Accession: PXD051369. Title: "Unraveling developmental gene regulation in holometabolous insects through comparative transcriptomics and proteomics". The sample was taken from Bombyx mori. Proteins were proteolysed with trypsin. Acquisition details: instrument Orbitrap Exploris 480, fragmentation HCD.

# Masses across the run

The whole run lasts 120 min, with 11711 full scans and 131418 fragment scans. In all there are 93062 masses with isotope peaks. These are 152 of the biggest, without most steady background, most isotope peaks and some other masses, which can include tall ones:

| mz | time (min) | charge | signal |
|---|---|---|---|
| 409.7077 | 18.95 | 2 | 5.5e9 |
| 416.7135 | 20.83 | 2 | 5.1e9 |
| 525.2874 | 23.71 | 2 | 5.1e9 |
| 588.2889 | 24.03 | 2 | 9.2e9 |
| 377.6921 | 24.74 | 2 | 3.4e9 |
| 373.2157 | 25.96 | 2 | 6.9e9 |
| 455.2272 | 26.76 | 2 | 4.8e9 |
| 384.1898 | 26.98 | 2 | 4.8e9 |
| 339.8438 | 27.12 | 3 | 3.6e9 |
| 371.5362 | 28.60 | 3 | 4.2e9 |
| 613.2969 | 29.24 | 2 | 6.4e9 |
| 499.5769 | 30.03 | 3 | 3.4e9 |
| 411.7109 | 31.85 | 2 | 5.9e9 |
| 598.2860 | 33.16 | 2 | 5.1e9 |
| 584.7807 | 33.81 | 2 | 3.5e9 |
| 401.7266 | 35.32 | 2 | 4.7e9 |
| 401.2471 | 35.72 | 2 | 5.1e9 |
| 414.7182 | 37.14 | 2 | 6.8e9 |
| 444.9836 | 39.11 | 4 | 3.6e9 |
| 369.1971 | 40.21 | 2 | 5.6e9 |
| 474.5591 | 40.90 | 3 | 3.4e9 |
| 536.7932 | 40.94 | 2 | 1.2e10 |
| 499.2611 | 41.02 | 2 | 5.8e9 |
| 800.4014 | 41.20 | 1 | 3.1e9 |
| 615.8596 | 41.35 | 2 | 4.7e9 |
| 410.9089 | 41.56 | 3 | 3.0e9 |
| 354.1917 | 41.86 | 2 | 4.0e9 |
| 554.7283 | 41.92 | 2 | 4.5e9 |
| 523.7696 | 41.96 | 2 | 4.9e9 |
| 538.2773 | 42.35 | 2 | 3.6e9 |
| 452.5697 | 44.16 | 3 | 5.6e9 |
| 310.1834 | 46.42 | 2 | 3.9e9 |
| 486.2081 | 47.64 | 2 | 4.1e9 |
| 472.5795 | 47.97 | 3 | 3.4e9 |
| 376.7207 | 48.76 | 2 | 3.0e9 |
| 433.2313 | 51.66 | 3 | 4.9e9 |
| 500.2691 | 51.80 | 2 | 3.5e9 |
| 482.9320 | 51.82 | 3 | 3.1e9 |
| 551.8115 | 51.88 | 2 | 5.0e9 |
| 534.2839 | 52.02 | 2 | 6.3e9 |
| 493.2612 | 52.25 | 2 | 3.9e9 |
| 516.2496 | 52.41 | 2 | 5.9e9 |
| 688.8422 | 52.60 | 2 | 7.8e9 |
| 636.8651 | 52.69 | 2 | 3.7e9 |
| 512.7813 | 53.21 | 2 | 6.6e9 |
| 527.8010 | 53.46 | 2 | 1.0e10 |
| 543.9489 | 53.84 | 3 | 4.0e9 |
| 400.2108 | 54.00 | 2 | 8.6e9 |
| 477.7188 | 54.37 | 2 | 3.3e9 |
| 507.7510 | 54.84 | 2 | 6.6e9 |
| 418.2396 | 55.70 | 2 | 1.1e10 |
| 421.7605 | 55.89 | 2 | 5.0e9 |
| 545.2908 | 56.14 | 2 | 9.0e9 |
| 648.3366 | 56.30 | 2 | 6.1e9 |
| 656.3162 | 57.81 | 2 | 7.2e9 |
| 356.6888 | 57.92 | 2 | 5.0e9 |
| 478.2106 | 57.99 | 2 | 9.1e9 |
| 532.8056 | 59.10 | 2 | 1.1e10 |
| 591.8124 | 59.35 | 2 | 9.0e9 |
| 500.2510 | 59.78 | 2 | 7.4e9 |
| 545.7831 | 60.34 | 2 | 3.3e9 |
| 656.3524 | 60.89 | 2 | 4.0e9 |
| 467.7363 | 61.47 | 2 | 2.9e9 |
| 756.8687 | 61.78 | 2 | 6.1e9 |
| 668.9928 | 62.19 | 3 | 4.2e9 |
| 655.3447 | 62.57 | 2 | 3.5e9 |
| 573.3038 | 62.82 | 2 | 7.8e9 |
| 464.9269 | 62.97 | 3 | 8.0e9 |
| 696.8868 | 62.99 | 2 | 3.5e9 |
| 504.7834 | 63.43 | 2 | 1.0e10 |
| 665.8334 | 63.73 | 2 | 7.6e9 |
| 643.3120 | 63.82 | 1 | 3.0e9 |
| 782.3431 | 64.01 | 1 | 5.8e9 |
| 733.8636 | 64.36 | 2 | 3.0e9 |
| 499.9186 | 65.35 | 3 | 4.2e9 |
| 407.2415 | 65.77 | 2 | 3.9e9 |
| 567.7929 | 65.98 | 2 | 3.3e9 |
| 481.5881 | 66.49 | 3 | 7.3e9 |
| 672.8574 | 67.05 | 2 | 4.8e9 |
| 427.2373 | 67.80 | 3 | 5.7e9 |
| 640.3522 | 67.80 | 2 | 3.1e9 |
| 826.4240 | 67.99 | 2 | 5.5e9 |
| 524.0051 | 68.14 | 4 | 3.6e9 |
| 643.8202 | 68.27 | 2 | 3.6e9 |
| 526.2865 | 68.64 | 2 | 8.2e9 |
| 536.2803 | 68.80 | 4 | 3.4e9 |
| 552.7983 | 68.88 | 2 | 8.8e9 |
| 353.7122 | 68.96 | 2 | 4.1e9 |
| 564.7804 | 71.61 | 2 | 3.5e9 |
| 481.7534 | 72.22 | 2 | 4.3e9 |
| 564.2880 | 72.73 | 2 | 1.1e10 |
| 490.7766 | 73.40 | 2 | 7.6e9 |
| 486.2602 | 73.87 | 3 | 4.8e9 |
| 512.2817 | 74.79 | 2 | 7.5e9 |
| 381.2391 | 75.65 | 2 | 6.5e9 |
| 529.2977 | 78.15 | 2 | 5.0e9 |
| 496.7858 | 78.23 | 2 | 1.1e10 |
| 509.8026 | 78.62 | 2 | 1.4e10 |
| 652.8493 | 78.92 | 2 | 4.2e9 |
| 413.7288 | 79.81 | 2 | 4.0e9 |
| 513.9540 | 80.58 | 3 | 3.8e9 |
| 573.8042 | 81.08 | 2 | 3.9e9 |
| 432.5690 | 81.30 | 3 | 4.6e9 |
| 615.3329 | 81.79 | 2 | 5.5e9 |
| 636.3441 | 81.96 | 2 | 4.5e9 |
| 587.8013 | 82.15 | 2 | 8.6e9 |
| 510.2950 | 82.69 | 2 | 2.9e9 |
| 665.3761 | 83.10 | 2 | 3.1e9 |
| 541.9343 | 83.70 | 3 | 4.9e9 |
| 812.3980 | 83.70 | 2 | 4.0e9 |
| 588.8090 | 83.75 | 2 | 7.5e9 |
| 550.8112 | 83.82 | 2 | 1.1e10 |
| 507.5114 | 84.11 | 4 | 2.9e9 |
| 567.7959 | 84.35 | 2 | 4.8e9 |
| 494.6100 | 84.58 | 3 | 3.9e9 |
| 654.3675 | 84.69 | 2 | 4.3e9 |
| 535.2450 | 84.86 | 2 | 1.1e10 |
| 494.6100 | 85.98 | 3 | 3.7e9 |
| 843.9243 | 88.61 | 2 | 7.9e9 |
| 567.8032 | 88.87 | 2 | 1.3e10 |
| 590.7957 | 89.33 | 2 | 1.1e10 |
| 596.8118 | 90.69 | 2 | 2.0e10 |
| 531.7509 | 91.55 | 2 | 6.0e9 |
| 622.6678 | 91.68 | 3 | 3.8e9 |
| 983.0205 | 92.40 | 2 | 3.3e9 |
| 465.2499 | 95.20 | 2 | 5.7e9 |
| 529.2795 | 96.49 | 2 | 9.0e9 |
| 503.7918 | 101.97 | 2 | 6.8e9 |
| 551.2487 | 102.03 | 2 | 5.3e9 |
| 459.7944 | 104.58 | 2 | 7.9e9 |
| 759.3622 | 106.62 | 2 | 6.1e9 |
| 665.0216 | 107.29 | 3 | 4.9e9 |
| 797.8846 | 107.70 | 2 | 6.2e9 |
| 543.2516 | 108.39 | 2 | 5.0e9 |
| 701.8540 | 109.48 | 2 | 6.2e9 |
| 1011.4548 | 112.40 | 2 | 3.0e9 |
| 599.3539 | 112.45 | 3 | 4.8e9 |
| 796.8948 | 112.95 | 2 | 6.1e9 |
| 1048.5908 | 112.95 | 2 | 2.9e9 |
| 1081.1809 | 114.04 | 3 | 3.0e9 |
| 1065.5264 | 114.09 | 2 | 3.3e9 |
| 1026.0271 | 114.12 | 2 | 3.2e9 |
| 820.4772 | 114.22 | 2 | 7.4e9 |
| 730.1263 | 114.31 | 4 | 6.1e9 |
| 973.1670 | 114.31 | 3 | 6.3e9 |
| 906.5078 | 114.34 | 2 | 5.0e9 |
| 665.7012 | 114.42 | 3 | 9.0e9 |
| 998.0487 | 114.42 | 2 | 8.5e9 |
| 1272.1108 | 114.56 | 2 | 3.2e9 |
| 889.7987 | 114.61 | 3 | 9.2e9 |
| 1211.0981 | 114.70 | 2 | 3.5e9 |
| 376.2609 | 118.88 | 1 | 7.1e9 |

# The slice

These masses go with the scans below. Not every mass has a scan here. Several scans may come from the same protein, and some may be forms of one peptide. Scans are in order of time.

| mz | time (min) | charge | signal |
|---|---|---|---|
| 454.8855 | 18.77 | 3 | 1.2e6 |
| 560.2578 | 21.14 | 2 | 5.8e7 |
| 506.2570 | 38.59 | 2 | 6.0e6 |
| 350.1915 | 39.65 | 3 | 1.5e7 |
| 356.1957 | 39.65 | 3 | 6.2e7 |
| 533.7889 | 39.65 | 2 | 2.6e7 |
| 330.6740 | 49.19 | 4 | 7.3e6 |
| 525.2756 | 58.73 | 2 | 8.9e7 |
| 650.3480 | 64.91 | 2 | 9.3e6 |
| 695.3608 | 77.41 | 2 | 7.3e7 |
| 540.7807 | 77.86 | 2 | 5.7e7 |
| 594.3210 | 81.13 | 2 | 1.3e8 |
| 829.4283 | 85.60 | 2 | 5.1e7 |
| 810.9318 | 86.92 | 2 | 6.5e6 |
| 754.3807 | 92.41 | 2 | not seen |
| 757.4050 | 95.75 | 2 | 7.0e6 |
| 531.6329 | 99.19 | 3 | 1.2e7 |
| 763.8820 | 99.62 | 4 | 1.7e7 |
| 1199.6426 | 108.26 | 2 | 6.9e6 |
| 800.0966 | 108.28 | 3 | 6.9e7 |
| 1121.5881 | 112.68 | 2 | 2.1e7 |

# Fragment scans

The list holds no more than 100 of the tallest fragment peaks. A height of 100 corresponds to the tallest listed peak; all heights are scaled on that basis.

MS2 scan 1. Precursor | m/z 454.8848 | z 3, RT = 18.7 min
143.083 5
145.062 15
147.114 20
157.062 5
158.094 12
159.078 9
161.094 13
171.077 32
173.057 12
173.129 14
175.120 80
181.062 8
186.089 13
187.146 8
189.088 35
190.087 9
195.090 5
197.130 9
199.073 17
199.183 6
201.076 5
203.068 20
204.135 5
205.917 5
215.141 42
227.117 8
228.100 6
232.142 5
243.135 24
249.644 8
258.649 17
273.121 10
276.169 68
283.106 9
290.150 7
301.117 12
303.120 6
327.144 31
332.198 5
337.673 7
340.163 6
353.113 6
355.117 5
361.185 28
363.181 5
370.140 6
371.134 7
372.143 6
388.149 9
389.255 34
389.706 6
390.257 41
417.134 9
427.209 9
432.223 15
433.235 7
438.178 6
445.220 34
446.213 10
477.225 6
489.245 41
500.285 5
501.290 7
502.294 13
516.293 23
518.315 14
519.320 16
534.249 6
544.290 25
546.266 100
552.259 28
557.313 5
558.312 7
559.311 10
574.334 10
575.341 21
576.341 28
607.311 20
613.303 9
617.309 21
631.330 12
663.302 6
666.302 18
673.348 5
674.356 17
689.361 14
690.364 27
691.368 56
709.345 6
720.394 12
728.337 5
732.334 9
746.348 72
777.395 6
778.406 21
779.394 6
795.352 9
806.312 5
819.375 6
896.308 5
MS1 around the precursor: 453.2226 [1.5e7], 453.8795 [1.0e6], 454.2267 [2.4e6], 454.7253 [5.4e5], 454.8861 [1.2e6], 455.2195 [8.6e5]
Candidate: SRGGSVSDAGGAADR
How sure: confident, 99%
Protein: vesicle-fusing ATPase (ter94, Q2V0H5)
What each peak is: [(158.094, "y1-NH3"), (175.120, "y1"), (186.089, "internal-AGG"), (227.117, "b2-NH3"), (273.121, "y2-NH3"), (290.150, "y2"), (301.117, "internal-DAGG"), (361.185, "y3"), (427.209, "b5-H2O"), (432.223, "y4"), (445.220, "b5"), (489.245, "y5"), (516.293, "a6"), (544.290, "b6"), (546.266, "y6"), (613.303, "b7-H2O"), (617.309, "y7"), (631.330, "b7"), (728.337, "b8-H2O"), (732.334, "y8"), (746.348, "b8"), (819.375, "y9")]

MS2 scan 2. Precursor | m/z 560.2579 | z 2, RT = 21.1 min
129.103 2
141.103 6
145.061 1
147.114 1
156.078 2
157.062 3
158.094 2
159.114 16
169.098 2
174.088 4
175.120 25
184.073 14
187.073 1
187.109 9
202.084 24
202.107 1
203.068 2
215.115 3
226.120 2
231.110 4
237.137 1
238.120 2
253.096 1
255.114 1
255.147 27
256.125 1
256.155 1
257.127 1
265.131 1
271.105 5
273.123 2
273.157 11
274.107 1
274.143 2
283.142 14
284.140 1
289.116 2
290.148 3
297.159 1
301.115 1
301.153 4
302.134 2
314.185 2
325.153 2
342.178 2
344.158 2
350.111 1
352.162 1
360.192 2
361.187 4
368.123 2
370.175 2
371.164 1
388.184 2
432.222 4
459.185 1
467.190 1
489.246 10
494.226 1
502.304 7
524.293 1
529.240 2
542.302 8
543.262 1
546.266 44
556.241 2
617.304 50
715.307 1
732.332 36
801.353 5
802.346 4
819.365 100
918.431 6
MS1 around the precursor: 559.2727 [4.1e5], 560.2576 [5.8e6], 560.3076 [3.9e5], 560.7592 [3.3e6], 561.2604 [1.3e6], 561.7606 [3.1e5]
Against scan 1, the neutral mass is about 243.13 Da lighter. Shared peaks include that scan's y2, y3, y4, y5, y6, y7, y8 and y9. Shifted by that mass: scan 1's b5 to 202.084 (b3 here), b6 to 301.153 (b4 here).
Candidate: GGSVSDAGGAADR
How sure: confident, 99%
Protein: vesicle-fusing ATPase (ter94, Q2V0H5)
What each peak is: [(145.061, "internal-GS"), (158.094, "y1-NH3"), (159.114, "internal-SV-CO"), (169.098, "internal-SV-H2O"), (174.088, "a3"), (175.120, "y1"), (184.073, "b3-H2O"), (187.073, "internal-DA"), (187.109, "internal-SV"), (202.084, "b3"), (203.068, "internal-SD"), (257.127, "internal-AGGA"), (273.123, "y2-NH3"), (273.157, "a4"), (274.107, "internal-SDA"), (274.143, "internal-SVS"), (283.142, "b4-H2O"), (290.148, "y2"), (301.115, "internal-DAGG"), (301.153, "b4"), (302.134, "internal-VSD"), (344.158, "y3-NH3"), (360.192, "a5"), (361.187, "y3"), (370.175, "b5-H2O"), (388.184, "b5"), (432.222, "y4"), (489.246, "y5"), (529.240, "y6-NH3"), (546.266, "y6"), (556.241, "b7-H2O"), (617.304, "y7"), (715.307, "y8-NH3"), (732.332, "y8"), (801.353, "y9-H2O"), (819.365, "y9"), (918.431, "y10")]

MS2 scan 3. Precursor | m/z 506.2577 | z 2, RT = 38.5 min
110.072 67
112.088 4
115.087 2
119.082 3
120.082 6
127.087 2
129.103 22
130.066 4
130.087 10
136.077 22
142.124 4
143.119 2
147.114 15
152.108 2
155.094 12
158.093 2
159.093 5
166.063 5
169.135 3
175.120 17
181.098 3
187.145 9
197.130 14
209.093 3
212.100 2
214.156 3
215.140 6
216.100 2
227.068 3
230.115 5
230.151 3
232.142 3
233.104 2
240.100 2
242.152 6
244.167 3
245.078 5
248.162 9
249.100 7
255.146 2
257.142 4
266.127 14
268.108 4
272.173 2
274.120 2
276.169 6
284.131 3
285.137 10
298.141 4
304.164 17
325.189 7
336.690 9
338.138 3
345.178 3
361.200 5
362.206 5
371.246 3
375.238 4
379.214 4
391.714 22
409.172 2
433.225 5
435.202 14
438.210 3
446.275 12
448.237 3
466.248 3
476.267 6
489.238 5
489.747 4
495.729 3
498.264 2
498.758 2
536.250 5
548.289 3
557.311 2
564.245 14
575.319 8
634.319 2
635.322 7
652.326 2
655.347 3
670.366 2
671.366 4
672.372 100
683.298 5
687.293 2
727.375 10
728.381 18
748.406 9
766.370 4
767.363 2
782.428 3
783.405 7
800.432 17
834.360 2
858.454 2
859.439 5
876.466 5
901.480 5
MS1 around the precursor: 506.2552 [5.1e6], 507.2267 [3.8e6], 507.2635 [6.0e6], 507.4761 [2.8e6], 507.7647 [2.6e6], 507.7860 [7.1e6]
Candidate: not identified

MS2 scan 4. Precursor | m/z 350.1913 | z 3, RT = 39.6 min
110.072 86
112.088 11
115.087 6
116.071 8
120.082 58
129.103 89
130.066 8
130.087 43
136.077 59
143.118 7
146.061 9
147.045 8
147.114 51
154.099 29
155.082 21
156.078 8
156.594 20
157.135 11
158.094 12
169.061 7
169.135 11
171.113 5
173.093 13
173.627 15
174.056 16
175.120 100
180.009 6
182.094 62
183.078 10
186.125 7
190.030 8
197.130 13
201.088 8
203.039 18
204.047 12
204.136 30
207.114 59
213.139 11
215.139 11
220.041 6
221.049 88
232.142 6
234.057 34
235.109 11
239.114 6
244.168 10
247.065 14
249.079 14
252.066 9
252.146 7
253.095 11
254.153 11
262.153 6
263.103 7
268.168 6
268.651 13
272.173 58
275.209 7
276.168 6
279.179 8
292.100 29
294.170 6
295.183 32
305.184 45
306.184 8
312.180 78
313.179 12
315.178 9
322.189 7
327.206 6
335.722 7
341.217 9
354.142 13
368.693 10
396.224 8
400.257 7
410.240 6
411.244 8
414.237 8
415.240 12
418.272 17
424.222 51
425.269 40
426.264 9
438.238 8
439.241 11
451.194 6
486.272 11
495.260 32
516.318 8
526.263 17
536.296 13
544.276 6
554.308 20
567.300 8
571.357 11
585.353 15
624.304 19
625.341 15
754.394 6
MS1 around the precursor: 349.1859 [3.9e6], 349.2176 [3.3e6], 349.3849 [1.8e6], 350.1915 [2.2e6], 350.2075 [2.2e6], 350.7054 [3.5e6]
Candidate: QAIE[Dehydrated]AEIHR
How sure: fairly confident, 85%
Protein: vesicle-fusing ATPase (ter94, Q2V0H5)
What each peak is: [(110.072, "immonium H"), (112.088, "immonium R-NH3"), (156.594, "y2++"), (158.094, "y1-NH3"), (175.120, "y1"), (182.094, "b2-H2O"), (183.078, "b2-NH3"), (213.139, "y3++"), (268.651, "y4-H2O++"), (294.170, "y2-H2O"), (312.180, "y2"), (313.179, "y5++"), (368.693, "y6++"), (396.224, "a4"), (424.222, "b4"), (425.269, "y3"), (495.260, "b5"), (536.296, "y4-H2O"), (554.308, "y4"), (624.304, "b6"), (625.341, "y5")]

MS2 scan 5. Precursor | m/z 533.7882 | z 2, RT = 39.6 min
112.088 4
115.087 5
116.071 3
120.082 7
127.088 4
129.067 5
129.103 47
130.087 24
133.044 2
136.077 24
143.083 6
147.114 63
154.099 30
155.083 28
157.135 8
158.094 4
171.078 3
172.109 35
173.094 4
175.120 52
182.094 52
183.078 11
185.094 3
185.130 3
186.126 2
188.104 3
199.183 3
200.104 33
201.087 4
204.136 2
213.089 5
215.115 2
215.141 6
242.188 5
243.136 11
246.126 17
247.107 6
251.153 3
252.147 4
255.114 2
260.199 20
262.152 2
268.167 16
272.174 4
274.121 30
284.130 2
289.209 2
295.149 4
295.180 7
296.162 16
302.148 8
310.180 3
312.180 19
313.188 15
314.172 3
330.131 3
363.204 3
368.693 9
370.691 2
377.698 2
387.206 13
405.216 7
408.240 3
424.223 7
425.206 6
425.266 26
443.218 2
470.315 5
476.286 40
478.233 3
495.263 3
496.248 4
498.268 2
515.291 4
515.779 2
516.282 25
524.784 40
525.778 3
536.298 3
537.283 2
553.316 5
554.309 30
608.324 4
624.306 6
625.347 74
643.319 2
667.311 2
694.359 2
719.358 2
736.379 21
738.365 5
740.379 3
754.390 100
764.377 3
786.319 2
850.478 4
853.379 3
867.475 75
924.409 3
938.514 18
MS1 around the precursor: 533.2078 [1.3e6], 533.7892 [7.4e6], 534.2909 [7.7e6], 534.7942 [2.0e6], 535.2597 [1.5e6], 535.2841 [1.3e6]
Relative to scan 4, this peptide measures about 18.01 Da heavier. Recurring here: scan 4's y1, y2, y3, y4 and y5. Moved by the same mass, divided by the ion's charge: scan 4's y6++ to 377.698.
Candidate: QAIEAEIHR
How sure: confident, 99%
Protein: vesicle-fusing ATPase (ter94, Q2V0H5)
What each peak is: [(112.088, "immonium R-NH3"), (157.135, "internal-AI-CO"), (158.094, "y1-NH3"), (172.109, "a2"), (173.094, "internal-EA-CO"), (175.120, "y1"), (182.094, "b2-H2O"), (183.078, "b2-NH3"), (185.130, "internal-AI"), (200.104, "b2"), (201.087, "internal-EA"), (215.141, "internal-IE-CO"), (243.136, "internal-IE"), (251.153, "internal-IH"), (295.180, "b3-H2O"), (296.162, "b3-NH3"), (312.180, "y2"), (313.188, "b3"), (314.172, "internal-AIE"), (330.131, "internal-EAE"), (368.693, "y6-H2O++"), (377.698, "y6++"), (408.240, "y3-NH3"), (424.223, "b4-H2O"), (425.206, "b4-NH3"), (425.266, "y3"), (443.218, "internal-IEAE"), (495.263, "b5-H2O"), (496.248, "b5-NH3"), (524.784, "p-H2O++"), (536.298, "y4-H2O"), (537.283, "y4-NH3"), (554.309, "y4"), (608.324, "y5-NH3"), (624.306, "b6-H2O"), (625.347, "y5"), (736.379, "y6-H2O"), (754.390, "y6"), (867.475, "y7"), (938.514, "y8")]

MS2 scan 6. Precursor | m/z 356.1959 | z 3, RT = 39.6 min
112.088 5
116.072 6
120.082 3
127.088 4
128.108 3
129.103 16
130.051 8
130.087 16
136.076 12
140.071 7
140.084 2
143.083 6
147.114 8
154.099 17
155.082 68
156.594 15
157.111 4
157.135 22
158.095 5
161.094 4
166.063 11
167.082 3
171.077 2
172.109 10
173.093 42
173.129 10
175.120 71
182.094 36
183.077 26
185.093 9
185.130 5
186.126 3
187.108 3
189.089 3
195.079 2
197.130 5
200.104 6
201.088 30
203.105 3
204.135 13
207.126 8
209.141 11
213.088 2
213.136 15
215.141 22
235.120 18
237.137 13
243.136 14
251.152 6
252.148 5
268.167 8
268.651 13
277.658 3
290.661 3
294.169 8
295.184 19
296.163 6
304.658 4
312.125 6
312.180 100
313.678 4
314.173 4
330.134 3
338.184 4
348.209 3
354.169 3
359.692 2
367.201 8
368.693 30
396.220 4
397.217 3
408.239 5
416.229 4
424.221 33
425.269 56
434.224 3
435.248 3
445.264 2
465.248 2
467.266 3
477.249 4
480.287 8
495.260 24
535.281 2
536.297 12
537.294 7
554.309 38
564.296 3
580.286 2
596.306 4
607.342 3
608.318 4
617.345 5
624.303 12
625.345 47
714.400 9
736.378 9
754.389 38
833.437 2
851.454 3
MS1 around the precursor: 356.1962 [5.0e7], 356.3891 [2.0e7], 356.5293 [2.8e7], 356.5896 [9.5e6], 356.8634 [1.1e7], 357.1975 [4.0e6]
The same neutral mass as scan 5, in a different charge state and at about the same time. The peaks in common include scan 5's b2, y1, y2, y3, y4, y5 and y6.
Candidate: QAIEAEIHR
How sure: confident, 99%
Protein: vesicle-fusing ATPase (ter94, Q2V0H5)
What each peak is: [(112.088, "immonium R-NH3"), (156.594, "y2++"), (157.111, "y1-H2O"), (157.135, "internal-AI-CO"), (158.095, "y1-NH3"), (172.109, "a2"), (175.120, "y1"), (182.094, "b2-H2O"), (183.077, "b2-NH3"), (185.130, "internal-AI"), (200.104, "b2"), (213.136, "y3++"), (215.141, "internal-IE-CO"), (243.136, "internal-IE"), (251.152, "internal-IH"), (268.651, "y4-H2O++"), (277.658, "y4++"), (294.169, "y2-H2O"), (296.163, "b3-NH3"), (312.180, "y2"), (314.173, "internal-AIE"), (330.134, "internal-EAE"), (368.693, "y6-H2O++"), (408.239, "y3-NH3"), (424.221, "b4-H2O"), (425.269, "y3"), (495.260, "b5-H2O"), (536.297, "y4-H2O"), (554.309, "y4"), (607.342, "y5-H2O"), (608.318, "y5-NH3"), (624.303, "b6-H2O"), (625.345, "y5"), (736.378, "y6-H2O"), (754.389, "y6")]
Probably mixed in: AETTSTVHVHPHLYGK/5 at m/z 356.19, with y1 147.114, b2 201.088, y2 204.135, y3 367.201, y4 480.287, y5 617.345, y6 714.400, y7 851.454

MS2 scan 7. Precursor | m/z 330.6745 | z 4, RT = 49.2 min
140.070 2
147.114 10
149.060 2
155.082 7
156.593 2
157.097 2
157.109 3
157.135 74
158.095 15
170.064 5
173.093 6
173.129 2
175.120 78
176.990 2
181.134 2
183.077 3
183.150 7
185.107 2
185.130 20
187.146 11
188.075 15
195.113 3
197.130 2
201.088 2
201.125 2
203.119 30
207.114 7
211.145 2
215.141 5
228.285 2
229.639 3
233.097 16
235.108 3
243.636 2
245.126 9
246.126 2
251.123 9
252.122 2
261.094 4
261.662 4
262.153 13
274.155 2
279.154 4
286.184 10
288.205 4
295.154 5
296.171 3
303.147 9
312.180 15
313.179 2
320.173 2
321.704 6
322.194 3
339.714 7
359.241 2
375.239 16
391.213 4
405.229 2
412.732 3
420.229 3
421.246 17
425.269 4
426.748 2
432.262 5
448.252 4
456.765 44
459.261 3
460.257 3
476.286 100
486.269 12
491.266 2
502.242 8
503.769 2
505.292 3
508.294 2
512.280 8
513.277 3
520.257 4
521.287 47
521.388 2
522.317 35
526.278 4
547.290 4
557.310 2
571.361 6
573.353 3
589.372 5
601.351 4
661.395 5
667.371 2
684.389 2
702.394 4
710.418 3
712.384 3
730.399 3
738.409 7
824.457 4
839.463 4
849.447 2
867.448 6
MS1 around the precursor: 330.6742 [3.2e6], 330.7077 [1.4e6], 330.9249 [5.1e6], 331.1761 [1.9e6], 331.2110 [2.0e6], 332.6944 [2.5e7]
Candidate: FMEAYRPIHR
How sure: confident, 99%
Protein: vesicle-fusing ATPase (ter94, Q2V0H5)
What each peak is: [(156.593, "y2++"), (157.109, "y1-H2O"), (158.095, "y1-NH3"), (175.120, "y1"), (251.123, "a2"), (261.662, "y4++"), (295.154, "y2-NH3"), (312.180, "y2"), (339.714, "y5++"), (391.213, "internal-AYR"), (412.732, "y6-NH3++"), (421.246, "y6++"), (425.269, "y3"), (448.252, "y7-NH3++"), (456.765, "y7++"), (505.292, "y4-NH3"), (512.280, "y8-H2O++"), (520.257, "internal-EAYR"), (521.287, "y8++"), (522.317, "y4"), (661.395, "y5-NH3"), (824.457, "y6-NH3")]

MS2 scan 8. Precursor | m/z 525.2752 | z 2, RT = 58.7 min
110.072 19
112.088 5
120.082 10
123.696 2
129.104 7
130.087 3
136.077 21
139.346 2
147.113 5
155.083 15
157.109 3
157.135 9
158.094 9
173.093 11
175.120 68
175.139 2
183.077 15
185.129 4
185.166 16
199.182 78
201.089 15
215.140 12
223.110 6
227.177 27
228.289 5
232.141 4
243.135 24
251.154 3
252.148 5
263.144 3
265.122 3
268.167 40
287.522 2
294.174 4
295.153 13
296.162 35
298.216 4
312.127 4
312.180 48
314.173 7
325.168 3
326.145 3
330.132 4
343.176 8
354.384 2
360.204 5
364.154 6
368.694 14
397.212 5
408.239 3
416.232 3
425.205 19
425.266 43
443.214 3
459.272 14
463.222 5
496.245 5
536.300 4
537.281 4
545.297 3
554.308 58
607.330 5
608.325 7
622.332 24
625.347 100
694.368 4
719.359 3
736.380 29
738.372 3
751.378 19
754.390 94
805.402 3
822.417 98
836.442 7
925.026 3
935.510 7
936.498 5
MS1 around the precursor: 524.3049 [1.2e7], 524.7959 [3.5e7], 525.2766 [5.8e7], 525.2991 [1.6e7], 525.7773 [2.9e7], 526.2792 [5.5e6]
Compared with scan 5, the neutral mass is about 17.03 Da lighter. The peaks in common include scan 5's y1, y2, y3, y4, y5 and y6. Shifted by that mass: scan 5's b2 to 183.077, b3 to 296.162.
Candidate: [Gln->pyro-Glu]-QAIEAEIHR
How sure: confident, 99%
Protein: vesicle-fusing ATPase (ter94, Q2V0H5)
What each peak is: [(110.072, "immonium H"), (112.088, "immonium R-NH3"), (155.083, "a2"), (157.109, "y1-H2O"), (157.135, "internal-AI-CO"), (158.094, "y1-NH3"), (173.093, "internal-EA-CO"), (175.120, "y1"), (183.077, "b2"), (185.129, "internal-AI"), (201.089, "internal-EA"), (215.140, "internal-IE-CO"), (243.135, "internal-IE"), (251.154, "internal-IH"), (268.167, "a3"), (295.153, "y2-NH3"), (296.162, "b3"), (312.180, "y2"), (314.173, "internal-AIE"), (330.132, "internal-EAE"), (368.694, "y6-H2O++"), (397.212, "a4"), (408.239, "y3-NH3"), (425.205, "b4"), (425.266, "y3"), (443.214, "internal-IEAE"), (496.245, "b5"), (536.300, "y4-H2O"), (537.281, "y4-NH3"), (554.308, "y4"), (607.330, "y5-H2O"), (608.325, "y5-NH3"), (625.347, "y5"), (736.380, "y6-H2O"), (738.372, "b7"), (754.390, "y6")]

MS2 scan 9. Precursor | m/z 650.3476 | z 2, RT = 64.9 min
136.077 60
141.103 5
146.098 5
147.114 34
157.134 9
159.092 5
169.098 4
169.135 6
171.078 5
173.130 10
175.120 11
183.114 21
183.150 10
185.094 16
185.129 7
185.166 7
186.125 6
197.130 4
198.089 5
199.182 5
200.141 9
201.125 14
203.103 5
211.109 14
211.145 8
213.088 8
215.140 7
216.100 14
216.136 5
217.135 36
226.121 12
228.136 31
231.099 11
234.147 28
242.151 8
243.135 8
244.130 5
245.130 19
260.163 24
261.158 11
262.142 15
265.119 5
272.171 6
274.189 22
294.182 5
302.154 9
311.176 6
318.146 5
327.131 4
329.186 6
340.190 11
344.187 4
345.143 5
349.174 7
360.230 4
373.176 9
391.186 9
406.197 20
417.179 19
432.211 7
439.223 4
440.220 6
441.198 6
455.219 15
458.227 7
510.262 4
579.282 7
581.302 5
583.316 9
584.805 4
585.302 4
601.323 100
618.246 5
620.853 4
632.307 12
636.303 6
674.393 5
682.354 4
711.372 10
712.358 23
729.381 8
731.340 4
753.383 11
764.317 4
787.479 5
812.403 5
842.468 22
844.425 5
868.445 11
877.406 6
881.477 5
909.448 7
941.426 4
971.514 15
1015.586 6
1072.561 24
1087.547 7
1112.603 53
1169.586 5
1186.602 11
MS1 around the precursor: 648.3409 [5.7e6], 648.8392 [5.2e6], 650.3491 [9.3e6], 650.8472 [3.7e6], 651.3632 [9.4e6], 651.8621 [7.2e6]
Candidate: INTELQPLEDK
How sure: confident, 99%
Protein: Calcium uniporter protein (A0A8R2AM41)
What each peak is: [(147.114, "y1"), (200.141, "a2"), (211.109, "b2-NH3"), (228.136, "b2"), (244.130, "y2-H2O"), (262.142, "y2"), (311.176, "b3-H2O"), (327.131, "internal-NTE-H2O"), (329.186, "b3"), (340.190, "internal-PLE"), (344.187, "internal-TEL"), (345.143, "internal-NTE"), (373.176, "y3-H2O"), (391.186, "y3"), (440.220, "b4-H2O"), (441.198, "b4-NH3"), (455.219, "internal-PLED"), (458.227, "b4"), (583.316, "y5-H2O"), (584.805, "y10-H2O++"), (585.302, "y10-H2O++ 13C"), (601.323, "y5"), (711.372, "y6-H2O"), (712.358, "y6-NH3"), (729.381, "y6"), (842.468, "y7"), (971.514, "y8"), (1072.561, "y9"), (1169.586, "y10-NH3"), (1186.602, "y10")]
Probably mixed in: GSSDDRIIYGDSTADTFK/3 at m/z 649.97, with y2 294.182, y4 510.262, b7 731.340, b8 844.425, y9 941.426

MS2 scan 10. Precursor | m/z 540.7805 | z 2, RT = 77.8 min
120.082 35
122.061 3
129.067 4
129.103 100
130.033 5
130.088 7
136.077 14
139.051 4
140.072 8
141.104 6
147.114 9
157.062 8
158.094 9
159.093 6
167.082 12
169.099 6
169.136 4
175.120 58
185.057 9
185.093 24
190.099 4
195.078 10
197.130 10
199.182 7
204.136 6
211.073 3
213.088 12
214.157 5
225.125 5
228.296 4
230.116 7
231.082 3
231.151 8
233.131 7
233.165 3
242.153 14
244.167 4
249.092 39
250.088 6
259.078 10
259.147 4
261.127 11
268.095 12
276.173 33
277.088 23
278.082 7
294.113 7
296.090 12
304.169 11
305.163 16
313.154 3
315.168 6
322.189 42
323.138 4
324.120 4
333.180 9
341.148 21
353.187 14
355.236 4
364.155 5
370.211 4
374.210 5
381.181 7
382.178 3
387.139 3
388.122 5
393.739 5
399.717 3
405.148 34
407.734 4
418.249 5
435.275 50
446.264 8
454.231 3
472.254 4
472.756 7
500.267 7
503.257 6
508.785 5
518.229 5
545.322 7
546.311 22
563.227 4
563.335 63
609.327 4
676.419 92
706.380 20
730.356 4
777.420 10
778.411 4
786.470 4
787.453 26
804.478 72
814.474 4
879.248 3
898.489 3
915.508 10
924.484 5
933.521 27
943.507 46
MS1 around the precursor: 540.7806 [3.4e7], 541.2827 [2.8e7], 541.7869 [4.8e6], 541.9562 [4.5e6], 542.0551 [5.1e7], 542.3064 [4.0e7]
Candidate: M[Oxidation]EQLQLFR
How sure: confident, 99%
Protein: vesicle-fusing ATPase (ter94, Q2V0H5)
What each peak is: [(120.082, "immonium F"), (158.094, "y1-NH3"), (175.120, "y1"), (213.088, "b2-CH4SO"), (214.157, "internal-QL-CO"), (242.153, "internal-QL"), (249.092, "a2"), (259.078, "b2-H2O"), (277.088, "b2"), (305.163, "y2-NH3"), (322.189, "y2"), (341.148, "b3-CH4SO"), (355.236, "internal-LQL"), (370.211, "internal-QLQ"), (387.139, "b3-H2O"), (388.122, "b3-NH3"), (405.148, "b3"), (418.249, "y3-NH3"), (435.275, "y3"), (454.231, "b4-CH4SO"), (508.785, "p-CH4SO++"), (518.229, "b4"), (545.322, "y4-H2O"), (546.311, "y4-NH3"), (563.335, "y4"), (676.419, "y5"), (787.453, "y6-NH3"), (804.478, "y6"), (915.508, "y7-H2O"), (933.521, "y7")]

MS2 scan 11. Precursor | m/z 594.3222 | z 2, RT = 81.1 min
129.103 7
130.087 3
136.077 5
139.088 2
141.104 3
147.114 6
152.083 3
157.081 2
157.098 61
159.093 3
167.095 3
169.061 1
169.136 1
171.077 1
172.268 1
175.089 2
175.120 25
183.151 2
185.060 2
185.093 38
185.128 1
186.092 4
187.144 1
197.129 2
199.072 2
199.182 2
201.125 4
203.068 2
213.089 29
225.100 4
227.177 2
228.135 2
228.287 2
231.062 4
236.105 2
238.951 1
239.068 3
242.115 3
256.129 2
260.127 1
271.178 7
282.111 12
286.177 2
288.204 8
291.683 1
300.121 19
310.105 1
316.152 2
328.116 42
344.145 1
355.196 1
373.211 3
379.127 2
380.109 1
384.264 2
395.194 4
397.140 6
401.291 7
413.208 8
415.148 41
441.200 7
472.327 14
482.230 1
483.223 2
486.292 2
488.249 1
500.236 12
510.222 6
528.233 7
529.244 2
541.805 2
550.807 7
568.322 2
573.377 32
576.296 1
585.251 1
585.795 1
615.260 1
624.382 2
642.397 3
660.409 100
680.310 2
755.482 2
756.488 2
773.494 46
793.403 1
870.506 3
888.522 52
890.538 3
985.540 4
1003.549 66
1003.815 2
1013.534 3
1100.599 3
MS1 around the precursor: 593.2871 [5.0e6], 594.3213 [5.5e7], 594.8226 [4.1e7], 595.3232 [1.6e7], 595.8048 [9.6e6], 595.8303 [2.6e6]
Candidate: SPDDLSTAILR
How sure: confident, 99%
Protein: vesicle-fusing ATPase (ter94, Q2V0H5)
What each peak is: [(157.098, "a2"), (175.120, "y1"), (185.093, "b2"), (199.182, "internal-IL-CO"), (201.125, "internal-LS"), (203.068, "internal-DD-CO"), (213.089, "internal-PD"), (227.177, "internal-IL"), (231.062, "internal-DD"), (242.115, "internal-STA-H2O"), (260.127, "internal-STA"), (271.178, "y2-NH3"), (282.111, "b3-H2O"), (286.177, "internal-TAI"), (288.204, "y2"), (300.121, "b3"), (316.152, "internal-DLS"), (328.116, "internal-PDD"), (344.145, "internal-DDL"), (373.211, "internal-LSTA"), (384.264, "y3-NH3"), (397.140, "b4-H2O"), (401.291, "y3"), (415.148, "b4"), (441.200, "internal-PDDL"), (472.327, "y4"), (500.236, "a5"), (510.222, "b5-H2O"), (528.233, "b5"), (541.805, "y10-H2O++"), (550.807, "y10++"), (573.377, "y5"), (615.260, "b6"), (642.397, "y6-H2O"), (660.409, "y6"), (755.482, "y7-H2O"), (773.494, "y7"), (870.506, "y8-H2O"), (888.522, "y8"), (985.540, "y9-H2O"), (1003.549, "y9"), (1100.599, "y10")]

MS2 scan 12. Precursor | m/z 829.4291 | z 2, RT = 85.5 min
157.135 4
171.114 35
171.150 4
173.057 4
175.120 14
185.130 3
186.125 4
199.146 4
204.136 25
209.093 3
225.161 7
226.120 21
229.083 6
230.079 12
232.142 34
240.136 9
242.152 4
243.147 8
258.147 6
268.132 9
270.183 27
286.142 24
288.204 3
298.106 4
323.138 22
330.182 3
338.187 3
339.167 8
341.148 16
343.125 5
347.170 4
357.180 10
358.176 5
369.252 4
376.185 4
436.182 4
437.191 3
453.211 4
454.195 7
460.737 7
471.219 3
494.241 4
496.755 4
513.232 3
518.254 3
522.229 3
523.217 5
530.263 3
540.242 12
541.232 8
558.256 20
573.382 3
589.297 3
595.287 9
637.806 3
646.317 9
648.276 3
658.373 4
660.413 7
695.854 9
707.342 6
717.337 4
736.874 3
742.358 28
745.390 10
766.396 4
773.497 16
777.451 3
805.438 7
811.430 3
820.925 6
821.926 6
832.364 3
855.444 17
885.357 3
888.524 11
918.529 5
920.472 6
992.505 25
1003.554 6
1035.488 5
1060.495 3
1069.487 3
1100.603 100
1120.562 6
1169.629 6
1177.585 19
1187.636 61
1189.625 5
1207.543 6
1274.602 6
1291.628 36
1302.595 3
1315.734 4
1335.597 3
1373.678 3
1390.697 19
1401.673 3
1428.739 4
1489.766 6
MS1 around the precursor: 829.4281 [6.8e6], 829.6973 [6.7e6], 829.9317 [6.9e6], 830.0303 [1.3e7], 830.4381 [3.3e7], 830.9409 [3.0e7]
Compared with scan 11, this peptide measures about 470.21 Da heavier. Shared peaks include scan 11's y1, y2, y5, y6, y7, y8, y9 and y10. Moved by the same mass: scan 11's b4 to 885.357 (b8 here).
Candidate: [Acetyl]-ADNKSPDDLSTAILR
How sure: confident, 99%
Protein: vesicle-fusing ATPase (ter94, Q2V0H5)
What each peak is: [(175.120, "y1"), (229.083, "b2"), (288.204, "y2"), (330.182, "internal-NKS"), (343.125, "b3"), (358.176, "internal-DNK"), (453.211, "b4-H2O"), (454.195, "b4-NH3"), (471.219, "b4"), (530.263, "a5"), (540.242, "b5-H2O"), (541.232, "b5-NH3"), (558.256, "b5"), (573.382, "y5"), (658.373, "y12++"), (660.413, "y6"), (742.358, "b14++"), (773.497, "y7"), (820.925, "p-NH3++"), (885.357, "b8"), (888.524, "y8"), (1003.554, "y9"), (1100.603, "y10"), (1169.629, "y11-H2O"), (1187.636, "y11"), (1315.734, "y12")]

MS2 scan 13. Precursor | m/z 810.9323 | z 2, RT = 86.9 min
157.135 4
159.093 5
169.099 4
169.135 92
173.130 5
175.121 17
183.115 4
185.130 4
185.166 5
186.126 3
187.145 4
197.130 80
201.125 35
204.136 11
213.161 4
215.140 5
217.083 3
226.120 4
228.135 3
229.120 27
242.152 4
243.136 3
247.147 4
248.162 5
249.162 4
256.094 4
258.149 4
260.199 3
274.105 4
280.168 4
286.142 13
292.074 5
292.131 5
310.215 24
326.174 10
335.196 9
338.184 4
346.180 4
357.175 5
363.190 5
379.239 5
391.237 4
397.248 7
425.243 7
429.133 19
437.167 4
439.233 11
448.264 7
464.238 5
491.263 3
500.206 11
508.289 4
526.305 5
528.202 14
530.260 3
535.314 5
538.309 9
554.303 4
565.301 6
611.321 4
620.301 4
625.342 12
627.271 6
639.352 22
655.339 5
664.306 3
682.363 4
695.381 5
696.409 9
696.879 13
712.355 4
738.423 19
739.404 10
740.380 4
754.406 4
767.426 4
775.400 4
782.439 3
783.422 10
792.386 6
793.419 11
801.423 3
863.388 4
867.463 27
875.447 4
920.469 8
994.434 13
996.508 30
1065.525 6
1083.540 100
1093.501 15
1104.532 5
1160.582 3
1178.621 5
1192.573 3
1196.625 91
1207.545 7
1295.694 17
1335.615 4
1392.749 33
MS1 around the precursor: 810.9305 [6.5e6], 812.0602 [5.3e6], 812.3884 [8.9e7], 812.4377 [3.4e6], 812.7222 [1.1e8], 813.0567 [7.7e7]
Candidate: VEPVLSEEVTVTYR
How sure: confident, 99%
Protein: Calcium uniporter protein (A0A8R2AM41)
What each peak is: [(169.135, "internal-PV-CO"), (175.121, "y1"), (185.166, "internal-VL-CO"), (197.130, "internal-PV"), (201.125, "a2"), (213.161, "internal-VL"), (217.083, "internal-SE"), (229.120, "b2"), (310.215, "internal-PVL"), (326.174, "b3"), (338.184, "y2"), (397.248, "a4"), (425.243, "b4"), (439.233, "y3"), (639.352, "y5"), (655.339, "internal-PVLSEE"), (696.879, "y12++"), (738.423, "y6"), (754.406, "b7"), (867.463, "y7"), (996.508, "y8"), (1065.525, "y9-H2O"), (1083.540, "y9"), (1178.621, "y10-H2O"), (1196.625, "y10"), (1295.694, "y11"), (1392.749, "y12")]

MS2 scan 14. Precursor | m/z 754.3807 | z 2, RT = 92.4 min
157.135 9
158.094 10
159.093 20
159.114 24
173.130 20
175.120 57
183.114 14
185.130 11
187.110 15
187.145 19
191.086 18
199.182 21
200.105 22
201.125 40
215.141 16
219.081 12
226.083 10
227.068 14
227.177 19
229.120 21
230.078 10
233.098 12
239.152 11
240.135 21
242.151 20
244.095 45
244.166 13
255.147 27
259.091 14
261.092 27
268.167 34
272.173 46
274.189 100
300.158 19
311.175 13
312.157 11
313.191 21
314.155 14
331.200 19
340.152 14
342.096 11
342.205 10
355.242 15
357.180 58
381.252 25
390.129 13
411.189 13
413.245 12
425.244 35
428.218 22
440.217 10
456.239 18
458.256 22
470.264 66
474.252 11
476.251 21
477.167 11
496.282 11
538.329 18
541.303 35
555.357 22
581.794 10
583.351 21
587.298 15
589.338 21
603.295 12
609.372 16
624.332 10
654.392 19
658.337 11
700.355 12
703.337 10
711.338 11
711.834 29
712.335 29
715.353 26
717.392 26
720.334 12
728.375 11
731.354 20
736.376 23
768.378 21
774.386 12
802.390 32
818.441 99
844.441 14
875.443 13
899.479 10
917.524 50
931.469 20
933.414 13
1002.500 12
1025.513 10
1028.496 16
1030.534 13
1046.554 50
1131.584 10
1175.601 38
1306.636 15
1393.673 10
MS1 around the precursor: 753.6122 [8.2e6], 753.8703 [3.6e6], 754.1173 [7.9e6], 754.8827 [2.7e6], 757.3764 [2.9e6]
Candidate: LSMEEVTQLSDVR via the M+1 peak
How sure: confident, 99%
Protein: Calcium uniporter protein (A0A8R2AM41)
What each peak is: [(158.094, "y1-NH3"), (173.130, "a2"), (175.120, "y1"), (183.114, "b2-H2O"), (201.125, "b2"), (274.189, "y2"), (314.155, "b3-H2O"), (476.251, "y4"), (477.167, "internal-SMEE"), (589.338, "y5"), (717.392, "y6"), (818.441, "y7"), (1046.554, "y9"), (1175.601, "y10"), (1306.636, "y11"), (1393.673, "y12")]

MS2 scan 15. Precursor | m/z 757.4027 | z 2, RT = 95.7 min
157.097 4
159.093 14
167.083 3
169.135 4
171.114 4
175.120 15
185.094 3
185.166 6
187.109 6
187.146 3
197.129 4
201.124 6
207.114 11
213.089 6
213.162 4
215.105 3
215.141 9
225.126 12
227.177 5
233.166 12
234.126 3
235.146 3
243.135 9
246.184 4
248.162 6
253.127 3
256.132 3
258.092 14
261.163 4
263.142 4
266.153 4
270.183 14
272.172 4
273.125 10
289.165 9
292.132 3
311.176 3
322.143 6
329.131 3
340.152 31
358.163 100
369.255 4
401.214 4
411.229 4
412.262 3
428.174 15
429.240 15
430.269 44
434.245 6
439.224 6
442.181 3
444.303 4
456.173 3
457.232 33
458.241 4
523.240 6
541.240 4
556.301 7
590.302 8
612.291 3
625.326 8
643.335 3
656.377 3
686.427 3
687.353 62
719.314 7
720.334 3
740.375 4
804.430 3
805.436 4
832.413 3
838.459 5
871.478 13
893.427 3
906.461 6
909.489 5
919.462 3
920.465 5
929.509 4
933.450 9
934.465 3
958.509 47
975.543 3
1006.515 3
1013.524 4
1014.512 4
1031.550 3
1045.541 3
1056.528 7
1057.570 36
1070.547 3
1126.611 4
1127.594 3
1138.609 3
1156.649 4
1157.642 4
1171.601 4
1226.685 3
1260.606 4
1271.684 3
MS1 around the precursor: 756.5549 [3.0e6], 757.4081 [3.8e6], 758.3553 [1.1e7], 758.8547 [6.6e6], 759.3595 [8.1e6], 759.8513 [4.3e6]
Candidate: [Acetyl]-LSDVVSIAPC[Carbamidomethyl]PSVK
How sure: fairly confident, 85%
Protein: vesicle-fusing ATPase (ter94, Q2V0H5)
What each peak is: [(157.097, "internal-PS-CO"), (167.083, "internal-PS-H2O"), (185.094, "internal-PS"), (187.109, "internal-VS"), (201.124, "internal-SI"), (215.105, "internal-DV"), (215.141, "a2"), (225.126, "b2-H2O"), (243.135, "b2"), (246.184, "y2"), (258.092, "internal-PC[Carbamidomethyl]"), (329.131, "internal-APC[Carbamidomethyl]"), (340.152, "b3-H2O"), (358.163, "b3"), (412.262, "y4-H2O"), (429.240, "a4"), (430.269, "y4"), (439.224, "b4-H2O"), (442.181, "internal-PC[Carbamidomethyl]PS"), (457.232, "b4"), (556.301, "b5"), (590.302, "y5"), (625.326, "b6-H2O"), (643.335, "b6"), (687.353, "y6"), (740.375, "y7-H2O"), (871.478, "y8"), (958.509, "y9"), (1057.570, "y10"), (1156.649, "y11"), (1271.684, "y12")]

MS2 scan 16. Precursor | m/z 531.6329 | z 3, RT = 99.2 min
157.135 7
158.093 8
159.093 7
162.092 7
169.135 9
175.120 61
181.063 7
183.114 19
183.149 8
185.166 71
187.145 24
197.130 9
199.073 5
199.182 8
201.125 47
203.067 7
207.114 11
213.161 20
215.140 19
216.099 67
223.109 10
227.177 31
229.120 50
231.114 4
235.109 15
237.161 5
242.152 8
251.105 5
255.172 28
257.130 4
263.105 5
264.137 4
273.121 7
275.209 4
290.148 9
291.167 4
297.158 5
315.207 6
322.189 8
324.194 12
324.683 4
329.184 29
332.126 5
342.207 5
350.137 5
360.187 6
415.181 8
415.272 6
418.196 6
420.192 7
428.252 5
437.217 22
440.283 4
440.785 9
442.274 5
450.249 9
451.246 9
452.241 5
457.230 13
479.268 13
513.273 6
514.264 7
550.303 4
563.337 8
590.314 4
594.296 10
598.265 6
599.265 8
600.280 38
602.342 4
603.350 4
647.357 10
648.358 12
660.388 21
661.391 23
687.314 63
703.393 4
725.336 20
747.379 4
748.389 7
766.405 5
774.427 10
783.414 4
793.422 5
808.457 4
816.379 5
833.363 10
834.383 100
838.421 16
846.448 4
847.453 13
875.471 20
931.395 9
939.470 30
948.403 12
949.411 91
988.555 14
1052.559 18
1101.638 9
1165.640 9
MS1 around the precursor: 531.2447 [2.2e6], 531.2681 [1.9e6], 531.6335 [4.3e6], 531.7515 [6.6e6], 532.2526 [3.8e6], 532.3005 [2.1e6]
Candidate: IVSQLLTLMDGM[Oxidation]KK
How sure: confident, 99%
Protein: vesicle-fusing ATPase (ter94, Q2V0H5)
What each peak is: [(185.166, "a2"), (213.161, "b2"), (275.209, "y2"), (415.272, "y4-CH4SO"), (428.252, "b4"), (479.268, "y4"), (594.296, "y5"), (647.357, "y11++"), (725.336, "y6"), (774.427, "y7-CH4SO"), (838.421, "y7"), (875.471, "y8-CH4SO"), (939.470, "y8"), (988.555, "y9-CH4SO"), (1052.559, "y9"), (1101.638, "y10-CH4SO"), (1165.640, "y10")]
Probably mixed in: IDFSYFDR/2 at m/z 531.75, with y1 175.120, b2 229.120, y2 290.148, y3 437.217, y4 600.280, y5 687.314, y6 834.383, y7 949.411

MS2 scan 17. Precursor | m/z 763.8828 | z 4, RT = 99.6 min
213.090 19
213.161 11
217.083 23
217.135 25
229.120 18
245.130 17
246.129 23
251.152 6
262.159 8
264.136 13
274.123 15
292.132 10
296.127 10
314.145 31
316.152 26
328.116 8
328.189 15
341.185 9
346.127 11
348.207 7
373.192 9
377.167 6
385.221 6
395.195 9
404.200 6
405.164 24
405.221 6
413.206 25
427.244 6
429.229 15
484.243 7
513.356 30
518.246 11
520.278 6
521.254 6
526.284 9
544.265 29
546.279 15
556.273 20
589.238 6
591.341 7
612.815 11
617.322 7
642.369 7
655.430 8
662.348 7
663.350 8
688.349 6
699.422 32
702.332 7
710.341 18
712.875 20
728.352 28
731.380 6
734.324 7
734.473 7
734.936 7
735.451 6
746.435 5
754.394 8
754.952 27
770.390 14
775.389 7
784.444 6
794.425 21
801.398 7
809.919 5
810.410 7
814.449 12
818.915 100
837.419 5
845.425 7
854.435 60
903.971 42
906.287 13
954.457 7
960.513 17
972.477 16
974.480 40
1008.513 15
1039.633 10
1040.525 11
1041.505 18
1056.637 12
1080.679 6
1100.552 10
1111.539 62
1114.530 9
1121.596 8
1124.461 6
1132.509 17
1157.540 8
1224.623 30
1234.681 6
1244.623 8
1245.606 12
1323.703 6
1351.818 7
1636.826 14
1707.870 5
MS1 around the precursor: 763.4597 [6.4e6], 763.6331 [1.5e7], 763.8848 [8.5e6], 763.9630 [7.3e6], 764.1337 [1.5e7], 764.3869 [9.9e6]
Candidate: VVETDPSPFC[Carbamidomethyl]IVAPDTVIHC[Carbamidomethyl]DGEPIKR via the M+1 peak
How sure: confident, 99%
Protein: vesicle-fusing ATPase (ter94, Q2V0H5)
What each peak is: [(213.090, "internal-DP"), (213.161, "internal-IV"), (217.083, "internal-TD"), (217.135, "internal-PF-CO"), (229.120, "internal-VE"), (245.130, "internal-PF"), (246.129, "internal-C[Carbamidomethyl]I-CO"), (251.152, "internal-IH"), (274.123, "internal-C[Carbamidomethyl]I"), (316.152, "internal-DTV"), (328.116, "internal-ETD-H2O"), (328.189, "b3"), (346.127, "internal-ETD"), (373.192, "internal-C[Carbamidomethyl]IV"), (405.164, "internal-PFC[Carbamidomethyl]"), (413.206, "internal-PDTV"), (513.356, "y4"), (518.246, "internal-PFC[Carbamidomethyl]I"), (544.265, "b5"), (546.279, "y14+++"), (556.273, "y9++"), (612.815, "y10++"), (662.348, "y11++"), (663.350, "internal-PDTVIH"), (699.422, "y6"), (702.332, "internal-PSPFC[Carbamidomethyl]I"), (710.341, "b7-H2O"), (712.875, "y12++"), (728.352, "b7"), (770.390, "y13++"), (775.389, "y20+++"), (809.919, "y14-H2O++"), (810.410, "y14-NH3++"), (814.449, "y7"), (818.915, "y14++"), (845.425, "y15-H2O++"), (854.435, "y15++"), (903.971, "y16++"), (954.457, "b9-H2O"), (960.513, "y17++"), (972.477, "b9"), (974.480, "y8"), (1040.525, "y18++"), (1111.539, "y9"), (1132.509, "b10"), (1224.623, "y10"), (1323.703, "y11"), (1636.826, "y14"), (1707.870, "y15")]

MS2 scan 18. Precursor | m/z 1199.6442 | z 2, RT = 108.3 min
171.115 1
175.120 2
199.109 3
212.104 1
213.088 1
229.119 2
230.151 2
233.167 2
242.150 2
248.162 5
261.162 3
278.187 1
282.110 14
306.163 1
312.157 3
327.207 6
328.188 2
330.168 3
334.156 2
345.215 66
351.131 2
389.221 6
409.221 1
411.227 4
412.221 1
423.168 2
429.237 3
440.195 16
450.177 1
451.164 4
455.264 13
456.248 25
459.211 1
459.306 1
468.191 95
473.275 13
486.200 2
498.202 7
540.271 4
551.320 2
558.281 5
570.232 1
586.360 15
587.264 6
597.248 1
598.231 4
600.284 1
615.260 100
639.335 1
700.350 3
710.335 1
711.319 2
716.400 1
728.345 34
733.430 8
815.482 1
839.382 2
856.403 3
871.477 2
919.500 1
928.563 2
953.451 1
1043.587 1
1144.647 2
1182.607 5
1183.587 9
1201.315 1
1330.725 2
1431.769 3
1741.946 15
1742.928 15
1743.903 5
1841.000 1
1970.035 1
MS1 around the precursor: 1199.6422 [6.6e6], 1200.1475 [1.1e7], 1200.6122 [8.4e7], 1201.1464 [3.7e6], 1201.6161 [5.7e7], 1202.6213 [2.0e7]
Candidate: ETVVEVPNVTWTDIGGLEGVKR
How sure: fairly confident, 90%
Protein: vesicle-fusing ATPase (ter94, Q2V0H5)
What each peak is: [(175.120, "y1"), (213.088, "b2-H2O"), (312.157, "b3-H2O"), (330.168, "b3"), (411.227, "b4-H2O"), (429.237, "b4"), (459.306, "y4"), (540.271, "b5-H2O"), (558.281, "b5"), (639.335, "b6-H2O"), (815.482, "y8"), (871.477, "y16++"), (928.563, "y9"), (1043.587, "y10"), (1144.647, "y11"), (1330.725, "y12"), (1431.769, "y13"), (1741.946, "y16"), (1841.000, "y17"), (1970.035, "y18")]

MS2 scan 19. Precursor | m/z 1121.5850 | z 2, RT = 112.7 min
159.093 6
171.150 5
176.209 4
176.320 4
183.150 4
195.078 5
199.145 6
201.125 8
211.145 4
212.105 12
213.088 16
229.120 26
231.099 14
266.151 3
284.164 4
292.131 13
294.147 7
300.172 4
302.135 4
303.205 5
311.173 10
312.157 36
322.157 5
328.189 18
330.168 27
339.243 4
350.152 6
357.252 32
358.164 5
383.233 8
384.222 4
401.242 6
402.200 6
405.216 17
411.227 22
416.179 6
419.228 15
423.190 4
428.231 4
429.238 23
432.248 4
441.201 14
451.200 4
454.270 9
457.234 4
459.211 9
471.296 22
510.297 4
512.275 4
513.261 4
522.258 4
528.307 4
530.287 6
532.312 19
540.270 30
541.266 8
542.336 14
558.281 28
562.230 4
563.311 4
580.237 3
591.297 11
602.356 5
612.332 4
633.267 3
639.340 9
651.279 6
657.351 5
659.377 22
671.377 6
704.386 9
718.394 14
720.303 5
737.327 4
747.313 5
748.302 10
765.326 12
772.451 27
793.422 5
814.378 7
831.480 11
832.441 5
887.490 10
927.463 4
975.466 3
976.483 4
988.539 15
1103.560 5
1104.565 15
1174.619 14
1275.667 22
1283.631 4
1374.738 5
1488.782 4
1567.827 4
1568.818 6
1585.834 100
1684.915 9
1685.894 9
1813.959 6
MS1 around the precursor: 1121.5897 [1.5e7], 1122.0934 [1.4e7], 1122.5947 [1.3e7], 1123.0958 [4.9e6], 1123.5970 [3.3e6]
Against scan 18, the neutral mass is about 156.12 Da lighter. Shared peaks include that scan's b3, b4 and b5. Shifted by that mass: scan 18's y8 to 659.377 (y7 here), y11 to 988.539 (y10 here), y12 to 1174.619 (y11 here), y13 to 1275.667 (y12 here), y16 to 1585.834 (y15 here).
Candidate: ETVVEVPNVTWTDIGGLEGVK
How sure: confident, 99%
Protein: vesicle-fusing ATPase (ter94, Q2V0H5)
What each peak is: [(159.093, "immonium W"), (171.150, "internal-VV-CO"), (199.145, "internal-VV"), (201.125, "internal-TV"), (212.105, "internal-PN"), (213.088, "b2-H2O"), (229.120, "internal-VE"), (231.099, "b2"), (303.205, "y3"), (311.173, "internal-VPN"), (312.157, "b3-H2O"), (328.189, "internal-VVE"), (330.168, "b3"), (401.242, "a4"), (411.227, "b4-H2O"), (429.238, "b4"), (432.248, "y4"), (528.307, "y5-NH3"), (530.287, "a5"), (540.270, "b5-H2O"), (558.281, "b5"), (602.356, "y6"), (639.340, "b6-H2O"), (657.351, "b6"), (659.377, "y7"), (793.422, "y15++"), (887.490, "y9"), (988.539, "y10"), (1174.619, "y11"), (1275.667, "y12"), (1374.738, "y13"), (1488.782, "y14"), (1567.827, "y15-H2O"), (1568.818, "y15-NH3"), (1585.834, "y15"), (1684.915, "y16"), (1813.959, "y17")]

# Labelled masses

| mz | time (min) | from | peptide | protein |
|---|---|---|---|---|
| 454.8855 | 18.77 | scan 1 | SRGGSVSDAGGAADR | ter94 |
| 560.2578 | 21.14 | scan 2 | GGSVSDAGGAADR | ter94 |
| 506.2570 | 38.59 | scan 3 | no label | - |
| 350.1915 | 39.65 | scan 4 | QAIE[Dehydrated]AEIHR | ter94 |
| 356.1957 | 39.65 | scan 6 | QAIEAEIHR | ter94 |
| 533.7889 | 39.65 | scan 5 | QAIEAEIHR | ter94 |
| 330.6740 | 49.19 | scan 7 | FMEAYRPIHR | ter94 |
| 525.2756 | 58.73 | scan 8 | [Gln->pyro-Glu]-QAIEAEIHR | ter94 |
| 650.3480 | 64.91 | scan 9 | INTELQPLEDK | Calcium uniporter protein (A0A8R2AM41) |
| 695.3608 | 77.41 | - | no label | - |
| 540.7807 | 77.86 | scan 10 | M[Oxidation]EQLQLFR | ter94 |
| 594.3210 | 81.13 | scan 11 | SPDDLSTAILR | ter94 |
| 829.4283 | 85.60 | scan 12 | [Acetyl]-ADNKSPDDLSTAILR | ter94 |
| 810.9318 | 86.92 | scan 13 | VEPVLSEEVTVTYR | Calcium uniporter protein (A0A8R2AM41) |
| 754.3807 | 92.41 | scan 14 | LSMEEVTQLSDVR via the M+1 peak | Calcium uniporter protein (A0A8R2AM41) |
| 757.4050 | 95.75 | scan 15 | [Acetyl]-LSDVVSIAPC[Carbamidomethyl]PSVK | ter94 |
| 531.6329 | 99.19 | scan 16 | IVSQLLTLMDGM[Oxidation]KK | ter94 |
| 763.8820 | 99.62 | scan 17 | VVETDPSPFC[Carbamidomethyl]IVAPDTVIHC[Carbamidomethyl]DGEPIKR via the M+1 peak | ter94 |
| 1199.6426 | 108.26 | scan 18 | ETVVEVPNVTWTDIGGLEGVKR | ter94 |
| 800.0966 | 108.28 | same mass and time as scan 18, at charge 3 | ETVVEVPNVTWTDIGGLEGVKR | ter94 |
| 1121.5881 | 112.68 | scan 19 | ETVVEVPNVTWTDIGGLEGVK | ter94 |

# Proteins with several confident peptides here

- Scans 1, 2, 4, 5, 6, 7, 8, 10, 11, 12, 15, 16, 17, 18 and 19: 12 peptides of vesicle-fusing ATPase (ter94, Q2V0H5). These scans cover residues 2-16, 44-51, 94-107, 137-146, 163-189, 322-335, 464-485, 583-597 and 699-707 of its 805 residues.
- Scans 9, 13 and 14: 3 peptides of Calcium uniporter protein (A0A8R2AM41). These scans cover residues 65-78, 167-179 and 209-219 of its 374 residues.